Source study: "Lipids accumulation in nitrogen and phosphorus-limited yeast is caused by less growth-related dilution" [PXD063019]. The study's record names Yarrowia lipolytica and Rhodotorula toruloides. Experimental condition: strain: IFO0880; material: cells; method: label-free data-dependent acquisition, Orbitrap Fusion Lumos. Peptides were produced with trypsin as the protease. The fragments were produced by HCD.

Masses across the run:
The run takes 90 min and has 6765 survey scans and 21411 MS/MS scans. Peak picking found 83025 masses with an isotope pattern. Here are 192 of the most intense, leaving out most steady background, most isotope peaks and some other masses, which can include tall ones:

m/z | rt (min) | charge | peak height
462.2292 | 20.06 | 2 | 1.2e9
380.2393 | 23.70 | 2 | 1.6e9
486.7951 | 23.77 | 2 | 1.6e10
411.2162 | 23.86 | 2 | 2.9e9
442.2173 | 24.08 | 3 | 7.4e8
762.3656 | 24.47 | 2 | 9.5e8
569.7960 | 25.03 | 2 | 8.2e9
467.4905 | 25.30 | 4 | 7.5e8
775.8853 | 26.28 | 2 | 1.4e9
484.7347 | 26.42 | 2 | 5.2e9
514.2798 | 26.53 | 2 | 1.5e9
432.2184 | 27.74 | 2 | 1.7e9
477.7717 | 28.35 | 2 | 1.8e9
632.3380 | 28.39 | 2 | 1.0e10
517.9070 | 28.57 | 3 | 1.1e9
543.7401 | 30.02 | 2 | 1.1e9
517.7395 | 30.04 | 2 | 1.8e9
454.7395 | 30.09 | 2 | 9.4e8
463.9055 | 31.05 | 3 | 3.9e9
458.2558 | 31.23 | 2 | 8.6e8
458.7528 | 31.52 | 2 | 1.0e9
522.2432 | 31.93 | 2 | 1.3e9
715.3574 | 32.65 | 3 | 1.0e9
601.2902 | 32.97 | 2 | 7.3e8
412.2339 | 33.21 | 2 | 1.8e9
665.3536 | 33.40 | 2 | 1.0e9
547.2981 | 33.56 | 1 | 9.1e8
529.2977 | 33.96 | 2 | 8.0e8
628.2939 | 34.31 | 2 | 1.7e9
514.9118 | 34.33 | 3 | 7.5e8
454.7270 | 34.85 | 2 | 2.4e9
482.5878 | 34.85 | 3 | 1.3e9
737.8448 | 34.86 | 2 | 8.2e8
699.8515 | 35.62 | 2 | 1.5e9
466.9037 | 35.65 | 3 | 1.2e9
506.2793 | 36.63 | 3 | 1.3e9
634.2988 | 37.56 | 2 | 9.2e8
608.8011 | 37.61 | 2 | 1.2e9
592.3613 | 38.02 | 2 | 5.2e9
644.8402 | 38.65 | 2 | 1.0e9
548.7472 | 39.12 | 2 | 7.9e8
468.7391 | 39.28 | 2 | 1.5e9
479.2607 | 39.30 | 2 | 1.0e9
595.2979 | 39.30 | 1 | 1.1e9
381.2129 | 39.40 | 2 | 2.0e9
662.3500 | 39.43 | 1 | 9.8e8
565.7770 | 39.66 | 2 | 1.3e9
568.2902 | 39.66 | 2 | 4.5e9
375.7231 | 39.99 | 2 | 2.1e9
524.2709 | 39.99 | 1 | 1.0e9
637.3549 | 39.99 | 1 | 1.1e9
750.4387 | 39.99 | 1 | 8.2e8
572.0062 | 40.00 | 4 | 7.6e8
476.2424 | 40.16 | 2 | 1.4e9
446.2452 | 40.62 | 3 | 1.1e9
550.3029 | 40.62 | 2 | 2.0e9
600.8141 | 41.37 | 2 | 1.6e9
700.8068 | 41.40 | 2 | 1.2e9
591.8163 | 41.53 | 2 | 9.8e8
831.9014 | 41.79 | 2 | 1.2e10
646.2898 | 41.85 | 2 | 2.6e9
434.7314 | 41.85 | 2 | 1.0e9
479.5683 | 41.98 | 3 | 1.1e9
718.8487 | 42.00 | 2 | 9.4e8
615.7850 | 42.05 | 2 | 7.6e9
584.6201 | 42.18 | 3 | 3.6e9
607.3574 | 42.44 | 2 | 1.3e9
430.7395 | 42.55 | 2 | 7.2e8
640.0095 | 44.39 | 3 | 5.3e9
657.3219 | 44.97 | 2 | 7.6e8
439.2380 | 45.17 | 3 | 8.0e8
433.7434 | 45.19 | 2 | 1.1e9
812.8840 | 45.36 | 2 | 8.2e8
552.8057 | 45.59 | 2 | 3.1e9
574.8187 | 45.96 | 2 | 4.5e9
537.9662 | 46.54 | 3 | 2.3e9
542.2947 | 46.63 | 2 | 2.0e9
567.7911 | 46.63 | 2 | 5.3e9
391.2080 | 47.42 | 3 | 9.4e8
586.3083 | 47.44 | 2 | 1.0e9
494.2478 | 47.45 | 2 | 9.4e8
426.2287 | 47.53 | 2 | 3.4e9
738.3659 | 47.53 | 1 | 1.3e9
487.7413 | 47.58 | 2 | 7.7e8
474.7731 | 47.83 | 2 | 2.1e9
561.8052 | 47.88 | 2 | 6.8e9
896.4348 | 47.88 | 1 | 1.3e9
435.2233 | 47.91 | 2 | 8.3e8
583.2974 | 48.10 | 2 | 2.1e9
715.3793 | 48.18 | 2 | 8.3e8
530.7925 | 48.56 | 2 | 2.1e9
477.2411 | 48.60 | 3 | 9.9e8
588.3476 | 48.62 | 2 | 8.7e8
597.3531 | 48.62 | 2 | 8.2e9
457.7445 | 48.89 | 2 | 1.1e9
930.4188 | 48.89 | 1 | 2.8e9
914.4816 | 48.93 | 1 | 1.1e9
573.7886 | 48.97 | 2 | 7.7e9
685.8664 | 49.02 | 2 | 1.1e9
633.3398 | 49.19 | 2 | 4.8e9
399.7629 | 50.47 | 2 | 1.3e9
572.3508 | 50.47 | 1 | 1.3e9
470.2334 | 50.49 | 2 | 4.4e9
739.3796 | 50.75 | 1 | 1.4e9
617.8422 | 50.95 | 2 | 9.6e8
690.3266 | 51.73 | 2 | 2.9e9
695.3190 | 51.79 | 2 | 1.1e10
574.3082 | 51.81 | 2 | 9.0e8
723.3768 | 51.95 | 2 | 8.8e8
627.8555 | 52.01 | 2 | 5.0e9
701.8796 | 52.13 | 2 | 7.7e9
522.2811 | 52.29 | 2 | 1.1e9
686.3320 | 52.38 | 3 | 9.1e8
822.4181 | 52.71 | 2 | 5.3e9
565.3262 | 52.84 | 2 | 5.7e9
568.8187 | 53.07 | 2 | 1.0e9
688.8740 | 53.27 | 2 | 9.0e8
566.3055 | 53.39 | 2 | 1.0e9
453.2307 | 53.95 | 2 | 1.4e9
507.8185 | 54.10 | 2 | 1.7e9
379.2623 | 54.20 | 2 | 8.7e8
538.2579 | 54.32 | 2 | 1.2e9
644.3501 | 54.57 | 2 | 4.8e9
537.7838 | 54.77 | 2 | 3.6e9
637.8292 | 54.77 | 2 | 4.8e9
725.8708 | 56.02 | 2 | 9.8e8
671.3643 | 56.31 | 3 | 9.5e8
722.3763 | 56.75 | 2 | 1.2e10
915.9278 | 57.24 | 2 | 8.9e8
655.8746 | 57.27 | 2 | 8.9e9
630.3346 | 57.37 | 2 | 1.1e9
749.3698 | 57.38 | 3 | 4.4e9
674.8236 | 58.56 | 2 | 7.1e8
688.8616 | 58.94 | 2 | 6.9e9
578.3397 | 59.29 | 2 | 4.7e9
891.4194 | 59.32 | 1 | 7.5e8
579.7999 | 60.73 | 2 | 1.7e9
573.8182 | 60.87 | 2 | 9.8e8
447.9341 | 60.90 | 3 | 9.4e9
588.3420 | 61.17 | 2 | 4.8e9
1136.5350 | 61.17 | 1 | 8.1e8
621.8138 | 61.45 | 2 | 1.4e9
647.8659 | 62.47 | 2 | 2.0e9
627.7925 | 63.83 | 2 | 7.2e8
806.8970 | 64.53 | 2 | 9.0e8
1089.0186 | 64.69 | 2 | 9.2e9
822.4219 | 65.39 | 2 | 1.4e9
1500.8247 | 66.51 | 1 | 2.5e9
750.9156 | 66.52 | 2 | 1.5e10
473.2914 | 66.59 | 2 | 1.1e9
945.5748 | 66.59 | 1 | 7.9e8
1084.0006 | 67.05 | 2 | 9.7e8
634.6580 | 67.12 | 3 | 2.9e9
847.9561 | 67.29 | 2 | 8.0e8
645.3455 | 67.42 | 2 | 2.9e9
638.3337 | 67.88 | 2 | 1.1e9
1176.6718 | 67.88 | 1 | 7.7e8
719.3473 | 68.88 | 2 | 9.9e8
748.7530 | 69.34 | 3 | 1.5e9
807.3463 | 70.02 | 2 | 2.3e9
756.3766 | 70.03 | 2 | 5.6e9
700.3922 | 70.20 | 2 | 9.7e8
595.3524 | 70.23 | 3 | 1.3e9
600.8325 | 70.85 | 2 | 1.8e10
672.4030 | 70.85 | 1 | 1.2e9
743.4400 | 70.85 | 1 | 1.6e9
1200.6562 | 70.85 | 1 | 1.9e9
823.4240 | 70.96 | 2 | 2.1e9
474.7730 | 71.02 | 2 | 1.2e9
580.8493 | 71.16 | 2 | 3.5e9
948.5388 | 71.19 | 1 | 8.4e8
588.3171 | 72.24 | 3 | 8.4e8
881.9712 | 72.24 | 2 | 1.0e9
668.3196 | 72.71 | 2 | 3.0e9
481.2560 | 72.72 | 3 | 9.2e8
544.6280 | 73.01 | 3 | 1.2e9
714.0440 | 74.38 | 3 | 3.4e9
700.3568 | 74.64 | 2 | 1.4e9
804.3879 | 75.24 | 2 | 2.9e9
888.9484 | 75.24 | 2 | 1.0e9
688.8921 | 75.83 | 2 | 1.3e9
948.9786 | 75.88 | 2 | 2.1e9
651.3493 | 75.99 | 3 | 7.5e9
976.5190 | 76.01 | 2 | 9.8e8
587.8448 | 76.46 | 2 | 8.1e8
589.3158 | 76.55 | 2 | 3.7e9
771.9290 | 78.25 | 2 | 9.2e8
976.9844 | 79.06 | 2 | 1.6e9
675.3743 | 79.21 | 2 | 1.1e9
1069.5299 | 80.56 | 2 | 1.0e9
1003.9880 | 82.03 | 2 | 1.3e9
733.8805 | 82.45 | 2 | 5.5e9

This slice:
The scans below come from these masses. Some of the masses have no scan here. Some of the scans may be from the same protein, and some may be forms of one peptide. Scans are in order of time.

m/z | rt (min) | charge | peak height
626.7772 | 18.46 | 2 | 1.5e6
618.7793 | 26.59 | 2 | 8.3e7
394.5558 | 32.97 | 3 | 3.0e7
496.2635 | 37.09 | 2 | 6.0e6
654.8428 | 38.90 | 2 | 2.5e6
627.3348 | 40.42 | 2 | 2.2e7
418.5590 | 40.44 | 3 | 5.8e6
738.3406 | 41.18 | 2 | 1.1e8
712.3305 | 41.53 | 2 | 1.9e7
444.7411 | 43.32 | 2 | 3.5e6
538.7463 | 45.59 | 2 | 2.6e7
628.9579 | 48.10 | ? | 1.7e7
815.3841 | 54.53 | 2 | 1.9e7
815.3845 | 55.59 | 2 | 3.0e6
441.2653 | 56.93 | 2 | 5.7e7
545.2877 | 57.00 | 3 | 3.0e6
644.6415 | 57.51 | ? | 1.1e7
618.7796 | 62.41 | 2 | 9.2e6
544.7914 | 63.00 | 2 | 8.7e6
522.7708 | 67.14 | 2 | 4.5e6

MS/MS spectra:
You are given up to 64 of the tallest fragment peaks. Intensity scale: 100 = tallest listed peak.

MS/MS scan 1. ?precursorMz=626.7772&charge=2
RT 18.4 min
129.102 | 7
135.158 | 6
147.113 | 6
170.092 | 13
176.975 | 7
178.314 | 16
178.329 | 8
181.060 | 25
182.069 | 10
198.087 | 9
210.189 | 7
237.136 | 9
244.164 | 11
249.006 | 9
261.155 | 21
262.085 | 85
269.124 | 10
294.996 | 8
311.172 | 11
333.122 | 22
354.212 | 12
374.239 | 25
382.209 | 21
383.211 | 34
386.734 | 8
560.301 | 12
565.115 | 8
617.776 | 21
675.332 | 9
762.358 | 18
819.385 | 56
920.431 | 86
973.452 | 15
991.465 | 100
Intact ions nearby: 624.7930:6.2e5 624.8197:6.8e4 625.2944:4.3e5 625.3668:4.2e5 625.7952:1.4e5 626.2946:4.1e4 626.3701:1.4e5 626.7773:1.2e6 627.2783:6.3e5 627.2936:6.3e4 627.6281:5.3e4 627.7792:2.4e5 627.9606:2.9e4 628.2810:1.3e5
Fragment annotation: {"147.11": "y1", "261.16": "y3", "374.24": "y4", "560.30": "y6", "675.33": "y7", "762.36": "y8", "819.39": "y9", "920.43": "y10", "991.47": "y11", "262.09": "b2", "333.12": "b3", "129.10": "y1-H2O", "973.45": "y11-H2O", "198.09": "b2-CH4SO", "269.12": "b3-CH4SO", "617.78": "precursor-H2O++"}
Possible identities:
1. NM(+15.99)ATGSDADLGGK (confident)

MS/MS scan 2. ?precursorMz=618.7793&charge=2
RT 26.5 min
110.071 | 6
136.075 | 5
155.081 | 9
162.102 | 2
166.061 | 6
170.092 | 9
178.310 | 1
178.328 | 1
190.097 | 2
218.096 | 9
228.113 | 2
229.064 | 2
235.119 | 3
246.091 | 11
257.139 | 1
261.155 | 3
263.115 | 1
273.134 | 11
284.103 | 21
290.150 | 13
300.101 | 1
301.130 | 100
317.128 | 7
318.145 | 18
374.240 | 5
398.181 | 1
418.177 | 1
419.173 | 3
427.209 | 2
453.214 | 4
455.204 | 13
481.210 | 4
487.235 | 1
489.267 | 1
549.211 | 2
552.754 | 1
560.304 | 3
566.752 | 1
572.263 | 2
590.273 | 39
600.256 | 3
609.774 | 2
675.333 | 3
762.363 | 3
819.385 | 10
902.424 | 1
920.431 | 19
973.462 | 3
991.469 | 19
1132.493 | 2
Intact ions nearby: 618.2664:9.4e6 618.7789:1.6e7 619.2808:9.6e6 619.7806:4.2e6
Against scan 1, the neutral mass is about 16.00 Da lighter. Recurring here: scan 1's y3, y4, y6, y7, y8, y9, y10 and y11. Shifted by that mass: that scan's b2 to 246.09, b3 to 317.13.
Fragment annotation: {"261.16": "y3", "374.24": "y4", "489.27": "y5", "560.30": "y6", "675.33": "y7", "762.36": "y8", "819.39": "y9", "920.43": "y10", "991.47": "y11", "246.09": "b2", "317.13": "b3", "418.18": "b4", "902.42": "y10-H2O", "973.46": "y11-H2O", "487.24": "y11-H2O++", "552.75": "y12-H2O++", "229.06": "b2-NH3", "300.10": "b3-NH3", "218.10": "a2", "609.77": "precursor-H2O++"}
Possible identities:
1. NMATGSDADLGGK (confident)

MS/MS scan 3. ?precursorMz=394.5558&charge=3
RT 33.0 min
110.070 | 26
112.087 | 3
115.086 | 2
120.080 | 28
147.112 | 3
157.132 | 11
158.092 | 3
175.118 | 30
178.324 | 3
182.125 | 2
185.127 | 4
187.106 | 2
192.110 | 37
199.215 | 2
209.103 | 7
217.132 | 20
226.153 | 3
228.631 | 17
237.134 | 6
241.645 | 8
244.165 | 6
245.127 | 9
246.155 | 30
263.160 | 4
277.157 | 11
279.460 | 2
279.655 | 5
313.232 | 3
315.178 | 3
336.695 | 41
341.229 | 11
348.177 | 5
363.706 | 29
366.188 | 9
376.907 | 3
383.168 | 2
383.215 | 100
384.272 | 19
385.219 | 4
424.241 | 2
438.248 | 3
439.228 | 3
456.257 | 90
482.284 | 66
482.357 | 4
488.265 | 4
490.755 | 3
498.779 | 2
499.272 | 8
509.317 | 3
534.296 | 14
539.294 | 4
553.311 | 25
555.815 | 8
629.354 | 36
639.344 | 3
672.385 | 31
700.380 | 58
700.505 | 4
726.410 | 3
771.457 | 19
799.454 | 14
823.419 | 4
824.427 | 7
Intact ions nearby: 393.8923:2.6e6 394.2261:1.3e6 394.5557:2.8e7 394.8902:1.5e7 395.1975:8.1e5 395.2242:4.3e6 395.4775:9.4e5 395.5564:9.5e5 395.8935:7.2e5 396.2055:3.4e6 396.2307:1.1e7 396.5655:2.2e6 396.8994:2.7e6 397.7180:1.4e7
Fragment annotation: {"175.12": "y1", "246.16": "y2", "383.22": "y3", "192.11": "y3++", "482.28": "y4", "241.65": "y4++", "629.35": "y5", "315.18": "y5++", "726.41": "y6", "363.71": "y6++", "499.27": "y8++", "555.82": "y9++", "185.13": "b2", "341.23": "b3", "456.26": "b4", "228.63": "b4++", "553.31": "b5", "277.16": "b5++", "700.38": "b6", "799.45": "b7", "158.09": "y1-NH3", "366.19": "y3-NH3", "823.42": "y7-H2O", "490.76": "y8-NH3++", "438.25": "b4-H2O", "439.23": "b4-NH3", "157.13": "a2", "313.23": "a3", "672.39": "a6", "209.10": "int HA", "217.13": "int PF-CO", "237.13": "int VH", "245.13": "int PF", "385.22": "int LRD", "110.07": "imm. H", "112.09": "imm. R-NH3", "120.08": "imm. F"}
Possible identities:
1. ALRDPFVHAR (confident)

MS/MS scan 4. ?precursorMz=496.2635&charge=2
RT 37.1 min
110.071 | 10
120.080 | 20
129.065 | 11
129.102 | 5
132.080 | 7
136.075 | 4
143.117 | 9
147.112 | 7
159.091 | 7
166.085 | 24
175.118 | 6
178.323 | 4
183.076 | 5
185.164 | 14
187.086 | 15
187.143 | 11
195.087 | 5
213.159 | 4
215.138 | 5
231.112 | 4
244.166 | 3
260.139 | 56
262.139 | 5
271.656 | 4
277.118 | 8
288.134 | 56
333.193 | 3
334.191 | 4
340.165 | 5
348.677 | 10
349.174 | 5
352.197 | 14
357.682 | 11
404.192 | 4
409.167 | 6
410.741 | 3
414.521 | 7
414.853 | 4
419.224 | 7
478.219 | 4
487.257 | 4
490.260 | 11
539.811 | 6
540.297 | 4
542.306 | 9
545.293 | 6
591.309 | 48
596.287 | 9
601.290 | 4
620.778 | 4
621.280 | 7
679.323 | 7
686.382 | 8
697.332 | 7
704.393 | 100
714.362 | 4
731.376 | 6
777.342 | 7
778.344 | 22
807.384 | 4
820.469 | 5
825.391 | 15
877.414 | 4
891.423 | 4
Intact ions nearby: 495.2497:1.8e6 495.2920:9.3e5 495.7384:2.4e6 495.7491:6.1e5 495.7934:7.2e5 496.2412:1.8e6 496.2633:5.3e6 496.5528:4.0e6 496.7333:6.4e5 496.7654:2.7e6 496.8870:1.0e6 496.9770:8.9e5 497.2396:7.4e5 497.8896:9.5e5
Fragment annotation: {"147.11": "y1", "419.22": "y4", "490.26": "y5", "591.31": "y6", "704.39": "y7", "288.13": "b2", "129.10": "y1-H2O", "686.38": "y7-H2O", "260.14": "a2", "487.26": "precursor-H2O++", "187.14": "int LT-CO", "215.14": "int LT", "159.09": "imm. W"}
Possible identities:
1. TWLTASNAK (confident)

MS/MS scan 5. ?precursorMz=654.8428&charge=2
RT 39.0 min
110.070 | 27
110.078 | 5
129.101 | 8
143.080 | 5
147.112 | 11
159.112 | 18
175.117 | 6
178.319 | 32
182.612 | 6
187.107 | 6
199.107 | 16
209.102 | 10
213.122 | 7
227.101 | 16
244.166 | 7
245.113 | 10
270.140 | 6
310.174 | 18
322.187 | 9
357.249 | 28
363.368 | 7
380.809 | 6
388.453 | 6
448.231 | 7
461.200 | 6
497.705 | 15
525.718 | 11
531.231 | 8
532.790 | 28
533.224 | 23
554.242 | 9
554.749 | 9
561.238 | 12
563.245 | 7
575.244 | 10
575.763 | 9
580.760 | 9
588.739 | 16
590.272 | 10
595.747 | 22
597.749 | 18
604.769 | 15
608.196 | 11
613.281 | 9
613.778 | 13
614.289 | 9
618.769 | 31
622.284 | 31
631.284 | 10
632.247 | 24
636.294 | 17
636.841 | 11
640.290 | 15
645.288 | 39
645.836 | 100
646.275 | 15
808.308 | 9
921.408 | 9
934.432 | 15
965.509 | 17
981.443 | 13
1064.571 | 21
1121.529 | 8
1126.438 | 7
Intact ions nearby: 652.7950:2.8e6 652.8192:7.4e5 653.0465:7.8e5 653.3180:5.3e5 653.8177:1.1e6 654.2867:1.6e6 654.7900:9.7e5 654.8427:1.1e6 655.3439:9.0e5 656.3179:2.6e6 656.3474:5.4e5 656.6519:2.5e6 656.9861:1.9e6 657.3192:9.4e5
Fragment annotation: nothing assigned
Possible identities: no confident match

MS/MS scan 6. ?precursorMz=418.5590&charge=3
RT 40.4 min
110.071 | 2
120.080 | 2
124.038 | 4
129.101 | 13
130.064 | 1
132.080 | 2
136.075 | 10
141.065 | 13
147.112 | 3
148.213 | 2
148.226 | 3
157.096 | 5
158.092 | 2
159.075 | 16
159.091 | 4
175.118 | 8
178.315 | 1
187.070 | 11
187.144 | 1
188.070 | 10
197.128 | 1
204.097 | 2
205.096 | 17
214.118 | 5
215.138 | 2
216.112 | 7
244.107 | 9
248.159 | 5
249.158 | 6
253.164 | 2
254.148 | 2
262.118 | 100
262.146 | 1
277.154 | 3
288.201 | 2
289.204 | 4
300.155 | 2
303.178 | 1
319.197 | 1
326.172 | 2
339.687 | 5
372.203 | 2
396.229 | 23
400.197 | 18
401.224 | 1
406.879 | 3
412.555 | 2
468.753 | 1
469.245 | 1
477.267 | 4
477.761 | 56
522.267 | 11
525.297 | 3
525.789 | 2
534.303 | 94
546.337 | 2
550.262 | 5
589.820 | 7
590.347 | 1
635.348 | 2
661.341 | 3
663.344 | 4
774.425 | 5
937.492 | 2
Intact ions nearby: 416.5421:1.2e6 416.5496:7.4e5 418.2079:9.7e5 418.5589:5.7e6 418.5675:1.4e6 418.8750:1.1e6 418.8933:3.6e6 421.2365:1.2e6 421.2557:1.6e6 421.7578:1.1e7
Fragment annotation: {"175.12": "y1", "522.27": "y4", "339.69": "y5++", "396.23": "y6++", "477.76": "y7++", "534.30": "y8++", "187.07": "b2", "300.16": "b3", "158.09": "y1-NH3", "661.34": "y5-NH3", "774.43": "y6-NH3", "937.49": "y7-NH3", "468.75": "y7-H2O++", "469.25": "y7-NH3++", "525.30": "y8-H2O++", "525.79": "y8-NH3++", "589.82": "y9-H2O++", "159.08": "a2", "412.56": "precursor-H2O+++", "249.16": "int LY-CO", "277.15": "int LY", "546.34": "int LYLR", "136.08": "imm. Y"}
Possible identities:
1. GELYLRPYSR (confident)

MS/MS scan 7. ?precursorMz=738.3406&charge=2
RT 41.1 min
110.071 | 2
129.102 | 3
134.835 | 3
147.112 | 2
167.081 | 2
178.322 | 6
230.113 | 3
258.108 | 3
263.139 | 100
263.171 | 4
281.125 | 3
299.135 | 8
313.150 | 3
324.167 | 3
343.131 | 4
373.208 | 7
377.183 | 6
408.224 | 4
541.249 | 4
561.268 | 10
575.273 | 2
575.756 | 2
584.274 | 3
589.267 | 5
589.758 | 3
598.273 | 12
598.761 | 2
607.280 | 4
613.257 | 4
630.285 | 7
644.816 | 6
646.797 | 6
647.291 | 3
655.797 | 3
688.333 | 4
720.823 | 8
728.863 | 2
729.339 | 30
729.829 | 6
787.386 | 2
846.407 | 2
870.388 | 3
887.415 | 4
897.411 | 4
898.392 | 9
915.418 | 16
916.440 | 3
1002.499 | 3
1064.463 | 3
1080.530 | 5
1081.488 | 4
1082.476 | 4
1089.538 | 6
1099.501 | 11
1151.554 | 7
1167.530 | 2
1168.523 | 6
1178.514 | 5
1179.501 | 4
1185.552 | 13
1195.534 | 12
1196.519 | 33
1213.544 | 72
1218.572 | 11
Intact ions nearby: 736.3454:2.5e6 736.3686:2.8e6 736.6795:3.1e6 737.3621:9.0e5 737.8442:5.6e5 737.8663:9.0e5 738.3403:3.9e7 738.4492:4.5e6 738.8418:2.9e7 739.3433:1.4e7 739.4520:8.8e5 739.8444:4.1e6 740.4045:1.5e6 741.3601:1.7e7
Fragment annotation: {"263.14": "y2", "377.18": "y3", "561.27": "y5", "846.41": "y8", "1002.50": "y9", "1089.54": "y10", "1218.57": "y11", "258.11": "b2", "630.29": "b5", "915.42": "b8", "1099.50": "b10", "1213.54": "b11", "607.28": "b11++", "655.80": "b12++", "613.26": "b5-NH3", "897.41": "b8-H2O", "898.39": "b8-NH3", "1081.49": "b10-H2O", "1082.48": "b10-NH3", "541.25": "b10-H2O++", "1195.53": "b11-H2O", "1196.52": "b11-NH3", "598.27": "b11-H2O++", "598.76": "b11-NH3++", "646.80": "b12-H2O++", "647.29": "b12-NH3++", "230.11": "a2", "1185.55": "a11", "729.34": "precursor-H2O++", "729.83": "precursor-NH3++", "281.13": "int PSN-H2O", "299.14": "int PSN"}
Possible identities:
1. QEESRPSTPSNPF (confident)

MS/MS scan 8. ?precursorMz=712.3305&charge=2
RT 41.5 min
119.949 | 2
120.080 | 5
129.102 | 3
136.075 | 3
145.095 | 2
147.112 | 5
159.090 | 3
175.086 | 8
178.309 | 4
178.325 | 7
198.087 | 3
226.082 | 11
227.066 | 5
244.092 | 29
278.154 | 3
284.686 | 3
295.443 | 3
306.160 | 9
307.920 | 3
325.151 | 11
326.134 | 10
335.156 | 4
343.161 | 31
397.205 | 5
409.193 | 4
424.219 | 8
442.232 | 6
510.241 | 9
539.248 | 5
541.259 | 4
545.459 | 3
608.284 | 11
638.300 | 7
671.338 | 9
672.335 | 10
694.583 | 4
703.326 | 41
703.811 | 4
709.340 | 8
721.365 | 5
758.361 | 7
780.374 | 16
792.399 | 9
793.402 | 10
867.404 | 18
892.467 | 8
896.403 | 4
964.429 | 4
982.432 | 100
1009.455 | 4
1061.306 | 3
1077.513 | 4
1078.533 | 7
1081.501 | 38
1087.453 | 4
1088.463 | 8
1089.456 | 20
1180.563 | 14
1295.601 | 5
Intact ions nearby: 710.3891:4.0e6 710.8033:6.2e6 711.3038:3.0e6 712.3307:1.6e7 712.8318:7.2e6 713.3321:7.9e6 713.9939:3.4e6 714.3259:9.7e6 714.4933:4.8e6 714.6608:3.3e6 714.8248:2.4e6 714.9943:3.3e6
Fragment annotation: {"147.11": "y1", "278.15": "y2", "409.19": "y3", "510.24": "y4", "638.30": "y5", "709.34": "y6", "780.37": "y7", "867.40": "y8", "982.43": "y9", "1081.50": "y10", "541.26": "y10++", "1180.56": "y11", "1295.60": "y12", "244.09": "b2", "343.16": "b3", "442.23": "b4", "129.10": "y1-H2O", "964.43": "y9-H2O", "226.08": "b2-H2O", "227.07": "b2-NH3", "325.15": "b3-H2O", "326.13": "b3-NH3", "424.22": "b4-H2O", "539.25": "b5-H2O", "896.40": "b9-H2O", "703.33": "precursor-H2O++", "703.81": "precursor-NH3++"}
Possible identities:
1. QDVVN(+0.98)SAAQTMMK (confident)

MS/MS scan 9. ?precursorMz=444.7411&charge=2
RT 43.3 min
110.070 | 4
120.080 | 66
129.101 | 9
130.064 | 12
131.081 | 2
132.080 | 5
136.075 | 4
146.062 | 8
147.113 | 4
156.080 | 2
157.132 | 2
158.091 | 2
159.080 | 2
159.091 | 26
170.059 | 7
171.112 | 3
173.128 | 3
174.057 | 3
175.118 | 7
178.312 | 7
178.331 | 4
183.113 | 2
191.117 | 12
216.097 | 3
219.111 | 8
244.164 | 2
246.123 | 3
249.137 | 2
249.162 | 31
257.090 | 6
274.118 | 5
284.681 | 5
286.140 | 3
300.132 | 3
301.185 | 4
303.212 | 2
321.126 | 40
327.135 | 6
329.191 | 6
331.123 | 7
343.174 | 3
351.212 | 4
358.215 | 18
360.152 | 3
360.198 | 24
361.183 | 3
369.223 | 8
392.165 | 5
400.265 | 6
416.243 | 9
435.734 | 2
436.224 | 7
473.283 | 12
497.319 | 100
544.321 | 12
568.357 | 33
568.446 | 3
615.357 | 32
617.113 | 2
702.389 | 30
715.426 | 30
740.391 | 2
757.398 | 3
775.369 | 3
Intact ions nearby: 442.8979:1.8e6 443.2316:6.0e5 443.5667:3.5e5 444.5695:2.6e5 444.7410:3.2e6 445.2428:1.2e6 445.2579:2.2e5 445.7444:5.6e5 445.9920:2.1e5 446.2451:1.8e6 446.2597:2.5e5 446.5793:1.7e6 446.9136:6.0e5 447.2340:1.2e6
Fragment annotation: {"147.11": "y1", "303.21": "y2", "400.27": "y3", "497.32": "y4", "249.16": "y4++", "568.36": "y5", "284.68": "y5++", "715.43": "y6", "358.22": "y6++", "174.06": "b1", "321.13": "b2", "392.17": "b3", "129.10": "y1-H2O", "146.06": "a1", "435.73": "precursor-H2O++", "436.22": "precursor-NH3++", "191.12": "int FA-CO", "219.11": "int FA", "351.21": "int PPR", "120.08": "imm. F"}
Possible identities:
1. (+42.01)-MFAPPRK (confident)

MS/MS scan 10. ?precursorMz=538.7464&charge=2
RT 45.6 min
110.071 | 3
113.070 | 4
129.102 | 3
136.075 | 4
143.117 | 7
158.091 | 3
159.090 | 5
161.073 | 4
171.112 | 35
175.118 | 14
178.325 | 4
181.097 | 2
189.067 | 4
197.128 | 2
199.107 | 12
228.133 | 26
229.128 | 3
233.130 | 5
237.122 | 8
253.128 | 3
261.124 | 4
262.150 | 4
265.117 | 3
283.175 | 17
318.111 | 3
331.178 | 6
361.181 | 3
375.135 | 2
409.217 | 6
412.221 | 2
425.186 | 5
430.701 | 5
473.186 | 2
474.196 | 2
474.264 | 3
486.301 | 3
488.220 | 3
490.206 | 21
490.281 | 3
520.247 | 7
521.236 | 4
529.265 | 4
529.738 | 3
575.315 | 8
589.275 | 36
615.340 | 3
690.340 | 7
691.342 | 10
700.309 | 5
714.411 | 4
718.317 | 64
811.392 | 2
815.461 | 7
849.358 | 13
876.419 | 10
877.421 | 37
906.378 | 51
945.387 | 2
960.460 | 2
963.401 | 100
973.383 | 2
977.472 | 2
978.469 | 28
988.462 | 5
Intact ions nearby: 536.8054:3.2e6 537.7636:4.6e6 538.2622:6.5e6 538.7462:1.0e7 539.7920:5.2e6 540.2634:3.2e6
Fragment annotation: {"175.12": "y1", "262.15": "y2", "490.21": "y3", "589.28": "y4", "718.32": "y5", "849.36": "y6", "425.19": "y6++", "906.38": "y7", "963.40": "y8", "171.11": "b2", "228.13": "b3", "488.22": "b5", "158.09": "y1-NH3", "700.31": "y5-H2O", "945.39": "y8-H2O", "143.12": "a2", "529.74": "precursor-H2O++", "161.07": "int GM-CO", "189.07": "int GM", "318.11": "int GME", "375.14": "int GGME"}
Possible identities:
1. LGGMEVC(+125.05)SR (confident)

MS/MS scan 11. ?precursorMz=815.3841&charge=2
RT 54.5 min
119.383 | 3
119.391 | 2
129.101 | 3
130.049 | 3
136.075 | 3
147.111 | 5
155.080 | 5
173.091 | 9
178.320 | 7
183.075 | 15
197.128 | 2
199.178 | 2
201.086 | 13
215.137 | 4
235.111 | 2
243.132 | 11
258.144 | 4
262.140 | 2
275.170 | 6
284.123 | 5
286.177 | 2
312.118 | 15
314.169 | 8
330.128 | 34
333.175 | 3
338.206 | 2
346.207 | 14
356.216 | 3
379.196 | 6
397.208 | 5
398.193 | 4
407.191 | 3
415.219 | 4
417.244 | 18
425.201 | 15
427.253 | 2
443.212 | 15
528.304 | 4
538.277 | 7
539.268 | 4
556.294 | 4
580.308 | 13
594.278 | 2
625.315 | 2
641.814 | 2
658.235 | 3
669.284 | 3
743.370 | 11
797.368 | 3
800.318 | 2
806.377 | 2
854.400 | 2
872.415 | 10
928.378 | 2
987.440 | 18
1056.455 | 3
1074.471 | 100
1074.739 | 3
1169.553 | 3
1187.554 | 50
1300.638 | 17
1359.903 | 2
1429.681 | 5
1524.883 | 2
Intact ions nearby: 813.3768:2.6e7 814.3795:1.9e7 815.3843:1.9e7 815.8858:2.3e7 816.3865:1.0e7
Fragment annotation: {"147.11": "y1", "275.17": "y2", "346.21": "y3", "417.24": "y4", "580.31": "y5", "743.37": "y6", "872.42": "y7", "987.44": "y8", "1074.47": "y9", "1187.55": "y10", "594.28": "y10++", "1300.64": "y11", "1429.68": "y12", "201.09": "b2", "330.13": "b3", "443.21": "b4", "556.29": "b5", "129.10": "y1-H2O", "258.14": "y2-NH3", "854.40": "y7-H2O", "1056.46": "y9-H2O", "1169.55": "y10-H2O", "641.81": "y11-H2O++", "183.08": "b2-H2O", "312.12": "b3-H2O", "425.20": "b4-H2O", "625.32": "b6-H2O", "173.09": "a2", "415.22": "a4", "528.30": "a5", "806.38": "precursor-H2O++", "215.14": "int EL-CO", "243.13": "int EL", "314.17": "int AEL", "338.21": "int ELL-H2O", "356.22": "int ELL", "427.25": "int AELL", "136.08": "imm. Y"}
Possible identities:
1. EAELLSDEYYAAQK (confident)

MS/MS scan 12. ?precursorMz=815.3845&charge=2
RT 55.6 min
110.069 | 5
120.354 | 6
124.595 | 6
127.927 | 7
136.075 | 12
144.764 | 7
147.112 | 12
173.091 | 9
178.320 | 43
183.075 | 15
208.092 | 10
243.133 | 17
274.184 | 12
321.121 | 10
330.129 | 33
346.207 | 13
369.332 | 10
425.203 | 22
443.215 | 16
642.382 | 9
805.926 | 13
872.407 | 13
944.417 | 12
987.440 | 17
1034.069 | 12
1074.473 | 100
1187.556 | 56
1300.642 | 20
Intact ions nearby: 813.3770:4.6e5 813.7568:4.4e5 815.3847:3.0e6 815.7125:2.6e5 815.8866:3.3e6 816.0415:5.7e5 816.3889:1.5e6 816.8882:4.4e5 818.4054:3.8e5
The same precursor as scan 11. Recurring here: scan 11's b4, y1, y3, y7, y8, y9, y10 and y11.
Fragment annotation: {"147.11": "y1", "346.21": "y3", "872.41": "y7", "987.44": "y8", "1074.47": "y9", "1187.56": "y10", "1300.64": "y11", "330.13": "b3", "443.22": "b4", "183.08": "b2-H2O", "425.20": "b4-H2O", "173.09": "a2", "243.13": "int EL", "136.08": "imm. Y"}
Possible identities:
1. EAELLSDEYYAAQK (confident)

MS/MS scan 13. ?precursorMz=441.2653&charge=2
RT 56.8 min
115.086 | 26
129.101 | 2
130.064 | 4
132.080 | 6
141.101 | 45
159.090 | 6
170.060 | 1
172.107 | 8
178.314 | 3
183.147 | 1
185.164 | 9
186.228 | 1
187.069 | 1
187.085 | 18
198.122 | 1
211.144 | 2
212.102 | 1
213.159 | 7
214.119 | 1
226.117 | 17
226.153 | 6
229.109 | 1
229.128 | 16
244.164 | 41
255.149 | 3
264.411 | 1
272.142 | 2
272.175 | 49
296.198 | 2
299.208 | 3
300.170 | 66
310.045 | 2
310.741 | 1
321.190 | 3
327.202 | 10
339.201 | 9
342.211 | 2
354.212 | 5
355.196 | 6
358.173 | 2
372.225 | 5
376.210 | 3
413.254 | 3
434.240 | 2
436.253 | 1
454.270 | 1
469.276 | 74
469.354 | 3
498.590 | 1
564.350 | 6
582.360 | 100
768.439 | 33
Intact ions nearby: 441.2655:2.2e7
Fragment annotation: {"244.16": "y2", "372.23": "y3", "469.28": "y4", "582.36": "y5", "768.44": "y6", "300.17": "b2", "413.25": "b3", "129.10": "y1-H2O", "226.15": "y2-H2O", "354.21": "y3-H2O", "355.20": "y3-NH3", "376.21": "y6-NH3++", "272.18": "a2", "183.15": "int LP-CO", "198.12": "int PQ-CO", "211.14": "int LP", "226.12": "int PQ", "339.20": "int LPQ", "436.25": "int LPQP", "159.09": "imm. W"}
Possible identities:
1. LWLPQPK (confident)

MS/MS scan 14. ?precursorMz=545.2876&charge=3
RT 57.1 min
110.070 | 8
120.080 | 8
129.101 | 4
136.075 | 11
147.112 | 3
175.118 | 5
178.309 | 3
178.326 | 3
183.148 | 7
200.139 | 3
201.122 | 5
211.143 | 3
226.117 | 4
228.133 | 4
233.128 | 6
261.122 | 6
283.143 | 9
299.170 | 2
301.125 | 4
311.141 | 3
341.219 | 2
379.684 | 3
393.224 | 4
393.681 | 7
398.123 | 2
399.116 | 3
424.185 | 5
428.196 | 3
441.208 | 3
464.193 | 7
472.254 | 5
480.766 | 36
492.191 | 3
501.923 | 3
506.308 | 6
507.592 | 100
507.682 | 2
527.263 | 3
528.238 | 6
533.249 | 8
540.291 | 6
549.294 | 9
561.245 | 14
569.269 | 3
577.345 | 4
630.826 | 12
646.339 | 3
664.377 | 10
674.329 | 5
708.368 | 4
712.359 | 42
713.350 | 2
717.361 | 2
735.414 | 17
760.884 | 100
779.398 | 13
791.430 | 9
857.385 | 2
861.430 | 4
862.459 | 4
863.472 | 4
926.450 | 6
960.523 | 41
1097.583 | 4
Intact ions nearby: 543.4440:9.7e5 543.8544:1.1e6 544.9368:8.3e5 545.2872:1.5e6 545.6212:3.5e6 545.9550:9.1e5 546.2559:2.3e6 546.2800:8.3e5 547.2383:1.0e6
Fragment annotation: {"175.12": "y1", "393.22": "y3", "506.31": "y4", "577.35": "y5", "664.38": "y6", "735.41": "y7", "863.47": "y8", "960.52": "y9", "480.77": "y9++", "1097.58": "y10", "549.29": "y10++", "630.83": "y11++", "712.36": "y12++", "760.88": "y13++", "507.59": "y13+++", "211.14": "b2", "674.33": "b5", "472.25": "y9-NH3++", "540.29": "y10-H2O++", "183.15": "a2", "226.12": "int PQ", "233.13": "int PY-CO", "261.12": "int PY", "424.19": "int PYY", "464.19": "int YYH", "561.25": "int PYYH", "110.07": "imm. H", "120.08": "imm. F", "136.08": "imm. Y"}
Possible identities:
1. LPYYHPQASALAFR (confident)

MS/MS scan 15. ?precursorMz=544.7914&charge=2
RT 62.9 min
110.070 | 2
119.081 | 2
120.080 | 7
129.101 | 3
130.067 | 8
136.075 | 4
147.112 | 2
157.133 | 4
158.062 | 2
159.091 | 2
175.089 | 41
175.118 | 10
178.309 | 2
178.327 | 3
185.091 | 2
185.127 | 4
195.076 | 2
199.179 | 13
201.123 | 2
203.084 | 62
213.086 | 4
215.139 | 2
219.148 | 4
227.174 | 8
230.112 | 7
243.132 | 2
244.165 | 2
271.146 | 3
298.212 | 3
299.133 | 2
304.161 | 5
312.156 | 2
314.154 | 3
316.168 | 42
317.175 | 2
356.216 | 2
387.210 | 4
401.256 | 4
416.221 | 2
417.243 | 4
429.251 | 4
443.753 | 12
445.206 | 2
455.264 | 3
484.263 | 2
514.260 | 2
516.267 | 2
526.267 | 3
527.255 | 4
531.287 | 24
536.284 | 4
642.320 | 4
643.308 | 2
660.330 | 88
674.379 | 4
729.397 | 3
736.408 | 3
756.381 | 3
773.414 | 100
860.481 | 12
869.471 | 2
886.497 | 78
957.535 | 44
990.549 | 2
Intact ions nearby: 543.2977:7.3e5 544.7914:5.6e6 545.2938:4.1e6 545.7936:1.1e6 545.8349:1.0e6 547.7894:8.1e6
Fragment annotation: {"175.12": "y1", "304.16": "y2", "417.24": "y3", "531.29": "y4", "660.33": "y5", "773.41": "y6", "387.21": "y6++", "886.50": "y7", "443.75": "y7++", "957.54": "y8", "203.08": "b2", "316.17": "b3", "429.25": "b4", "514.26": "y4-NH3", "642.32": "y5-H2O", "643.31": "y5-NH3", "756.38": "y6-NH3", "869.47": "y7-NH3", "175.09": "a2", "401.26": "a4", "157.13": "int AL-CO", "185.13": "int AL", "199.18": "int LL-CO", "215.14": "int LE-CO", "227.17": "int LL", "243.13": "int LE", "298.21": "int ALL", "356.22": "int LLE"}
Possible identities:
1. MALLENLER (confident)

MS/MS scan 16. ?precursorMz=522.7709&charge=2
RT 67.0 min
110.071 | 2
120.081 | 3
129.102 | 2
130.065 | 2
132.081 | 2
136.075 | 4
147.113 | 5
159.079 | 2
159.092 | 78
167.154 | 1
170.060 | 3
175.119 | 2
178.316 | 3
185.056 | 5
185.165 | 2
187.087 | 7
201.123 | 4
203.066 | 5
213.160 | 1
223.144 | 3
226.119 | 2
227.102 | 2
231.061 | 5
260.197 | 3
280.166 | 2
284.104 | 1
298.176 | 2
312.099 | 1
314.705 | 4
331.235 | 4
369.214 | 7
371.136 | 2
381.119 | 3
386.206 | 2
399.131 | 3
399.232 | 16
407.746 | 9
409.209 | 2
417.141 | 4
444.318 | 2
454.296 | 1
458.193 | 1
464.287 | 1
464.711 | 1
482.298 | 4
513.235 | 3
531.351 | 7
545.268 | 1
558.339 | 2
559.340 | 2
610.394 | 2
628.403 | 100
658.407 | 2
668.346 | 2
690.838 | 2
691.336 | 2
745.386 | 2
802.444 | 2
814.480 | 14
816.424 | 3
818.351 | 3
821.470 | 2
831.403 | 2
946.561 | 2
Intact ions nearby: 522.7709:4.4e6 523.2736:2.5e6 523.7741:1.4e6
Fragment annotation: {"147.11": "y1", "260.20": "y2", "331.24": "y3", "444.32": "y4", "531.35": "y5", "628.40": "y6", "314.71": "y6++", "814.48": "y7", "407.75": "y7++", "231.06": "b2", "417.14": "b3", "129.10": "y1-H2O", "610.39": "y6-H2O", "399.23": "y7-NH3++", "399.13": "b3-H2O", "203.07": "a2", "201.12": "int SI", "280.17": "int PSI-H2O", "298.18": "int PSI", "369.21": "int PSIA", "482.30": "int PSIAL", "159.09": "imm. W"}
Possible identities:
1. DDWPSIALK (confident)

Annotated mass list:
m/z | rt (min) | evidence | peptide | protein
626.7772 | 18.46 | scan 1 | NM(+15.99)ATGSDADLGGK | Complex I intermediate-associated protein 30 (CIA30)-domain containing protein (A0A0K3CNG1)
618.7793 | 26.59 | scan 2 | NMATGSDADLGGK | Complex I intermediate-associated protein 30 (CIA30)-domain containing protein (A0A0K3CNG1)
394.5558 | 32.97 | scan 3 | ALRDPFVHAR | Other/SCY1 protein kinase (A0A2T0A6T6)
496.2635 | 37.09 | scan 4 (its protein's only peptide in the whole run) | TWLTASNAK | Mitochondrial DNA polymerase catalytic subunit (A0A0K3CFF8) (rests on one peptide)
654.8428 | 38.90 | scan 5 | unlabelled | -
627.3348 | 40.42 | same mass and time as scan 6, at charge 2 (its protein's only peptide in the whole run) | GELYLRPYSR | Thioredoxin-like fold domain-containing protein (A0A0K3C6I0) (rests on one peptide)
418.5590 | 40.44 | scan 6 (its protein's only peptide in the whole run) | GELYLRPYSR | Thioredoxin-like fold domain-containing protein (A0A0K3C6I0) (rests on one peptide)
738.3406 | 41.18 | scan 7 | QEESRPSTPSNPF | BY PROTMAP: gi|472587272|gb|EMS24771.1| translation initiation factor eIF-4F [Rhodosporidium toruloides NP11] gi|647401199|emb|CDR47281.1| RHTO0S14e01486g1_1 [Rhodosporidium toruloides] (A0A0K3CEB0)
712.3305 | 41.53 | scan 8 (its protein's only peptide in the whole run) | QDVVN(+0.98)SAAQTMMK | RHTO0S28e01530g1_1 (A0A061BRF8) (rests on one peptide)
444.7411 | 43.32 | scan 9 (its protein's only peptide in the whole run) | (+42.01)-MFAPPRK | Decapping nuclease (A0A0K3C4H9) (rests on one peptide)
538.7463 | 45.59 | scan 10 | LGGMEVC(+125.05)SR | Other/SCY1 protein kinase (A0A2T0A6T6)
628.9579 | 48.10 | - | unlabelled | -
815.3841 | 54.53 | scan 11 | EAELLSDEYYAAQK | BY PROTMAP: gi|472587272|gb|EMS24771.1| translation initiation factor eIF-4F [Rhodosporidium toruloides NP11] gi|647401199|emb|CDR47281.1| RHTO0S14e01486g1_1 [Rhodosporidium toruloides] (A0A0K3CEB0)
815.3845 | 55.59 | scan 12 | EAELLSDEYYAAQK | BY PROTMAP: gi|472587272|gb|EMS24771.1| translation initiation factor eIF-4F [Rhodosporidium toruloides NP11] gi|647401199|emb|CDR47281.1| RHTO0S14e01486g1_1 [Rhodosporidium toruloides] (A0A0K3CEB0)
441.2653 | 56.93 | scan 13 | LWLPQPK | Complex I intermediate-associated protein 30 (CIA30)-domain containing protein (A0A0K3CNG1)
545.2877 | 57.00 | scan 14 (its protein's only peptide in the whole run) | LPYYHPQASALAFR | tRNA (uracil-O(2)-)-methyltransferase (A0A0K3CAW9) (rests on one peptide)
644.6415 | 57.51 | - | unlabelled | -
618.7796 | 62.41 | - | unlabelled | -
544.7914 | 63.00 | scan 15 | MALLENLER | Other/SCY1 protein kinase (A0A2T0A6T6)
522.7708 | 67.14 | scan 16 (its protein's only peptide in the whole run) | DDWPSIALK | DNA mismatch repair protein PMS1 (A0A0K3CBN2) (rests on one peptide)

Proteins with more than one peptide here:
- Scans 1, 2 and 13: 2 peptides of Complex I intermediate-associated protein 30 (CIA30)-domain containing protein (FGENESH: predicted gene_16.56, A0A0K3CNG1). These scans cover residues 49-61 and 156-162 of its 249 residues.
- Scans 3, 10 and 15: 3 peptides of Other/SCY1 protein kinase (AAT19DRAFT_15193, A0A2T0A6T6). These scans cover residues 179-187, 421-429 and 528-537 of its 986 residues.
- Scans 7, 11 and 12: 2 peptides of BY PROTMAP: gi|472587272|gb|EMS24771.1| translation initiation factor eIF-4F [Rhodosporidium toruloides NP11] gi|647401199|emb|CDR47281.1| RHTO0S14e01486g1_1 [Rhodosporidium toruloides] (FGENESH: predicted gene_2.561, A0A0K3CEB0). These scans cover residues 1295-1308 and 1521-1533 of its 1744 residues.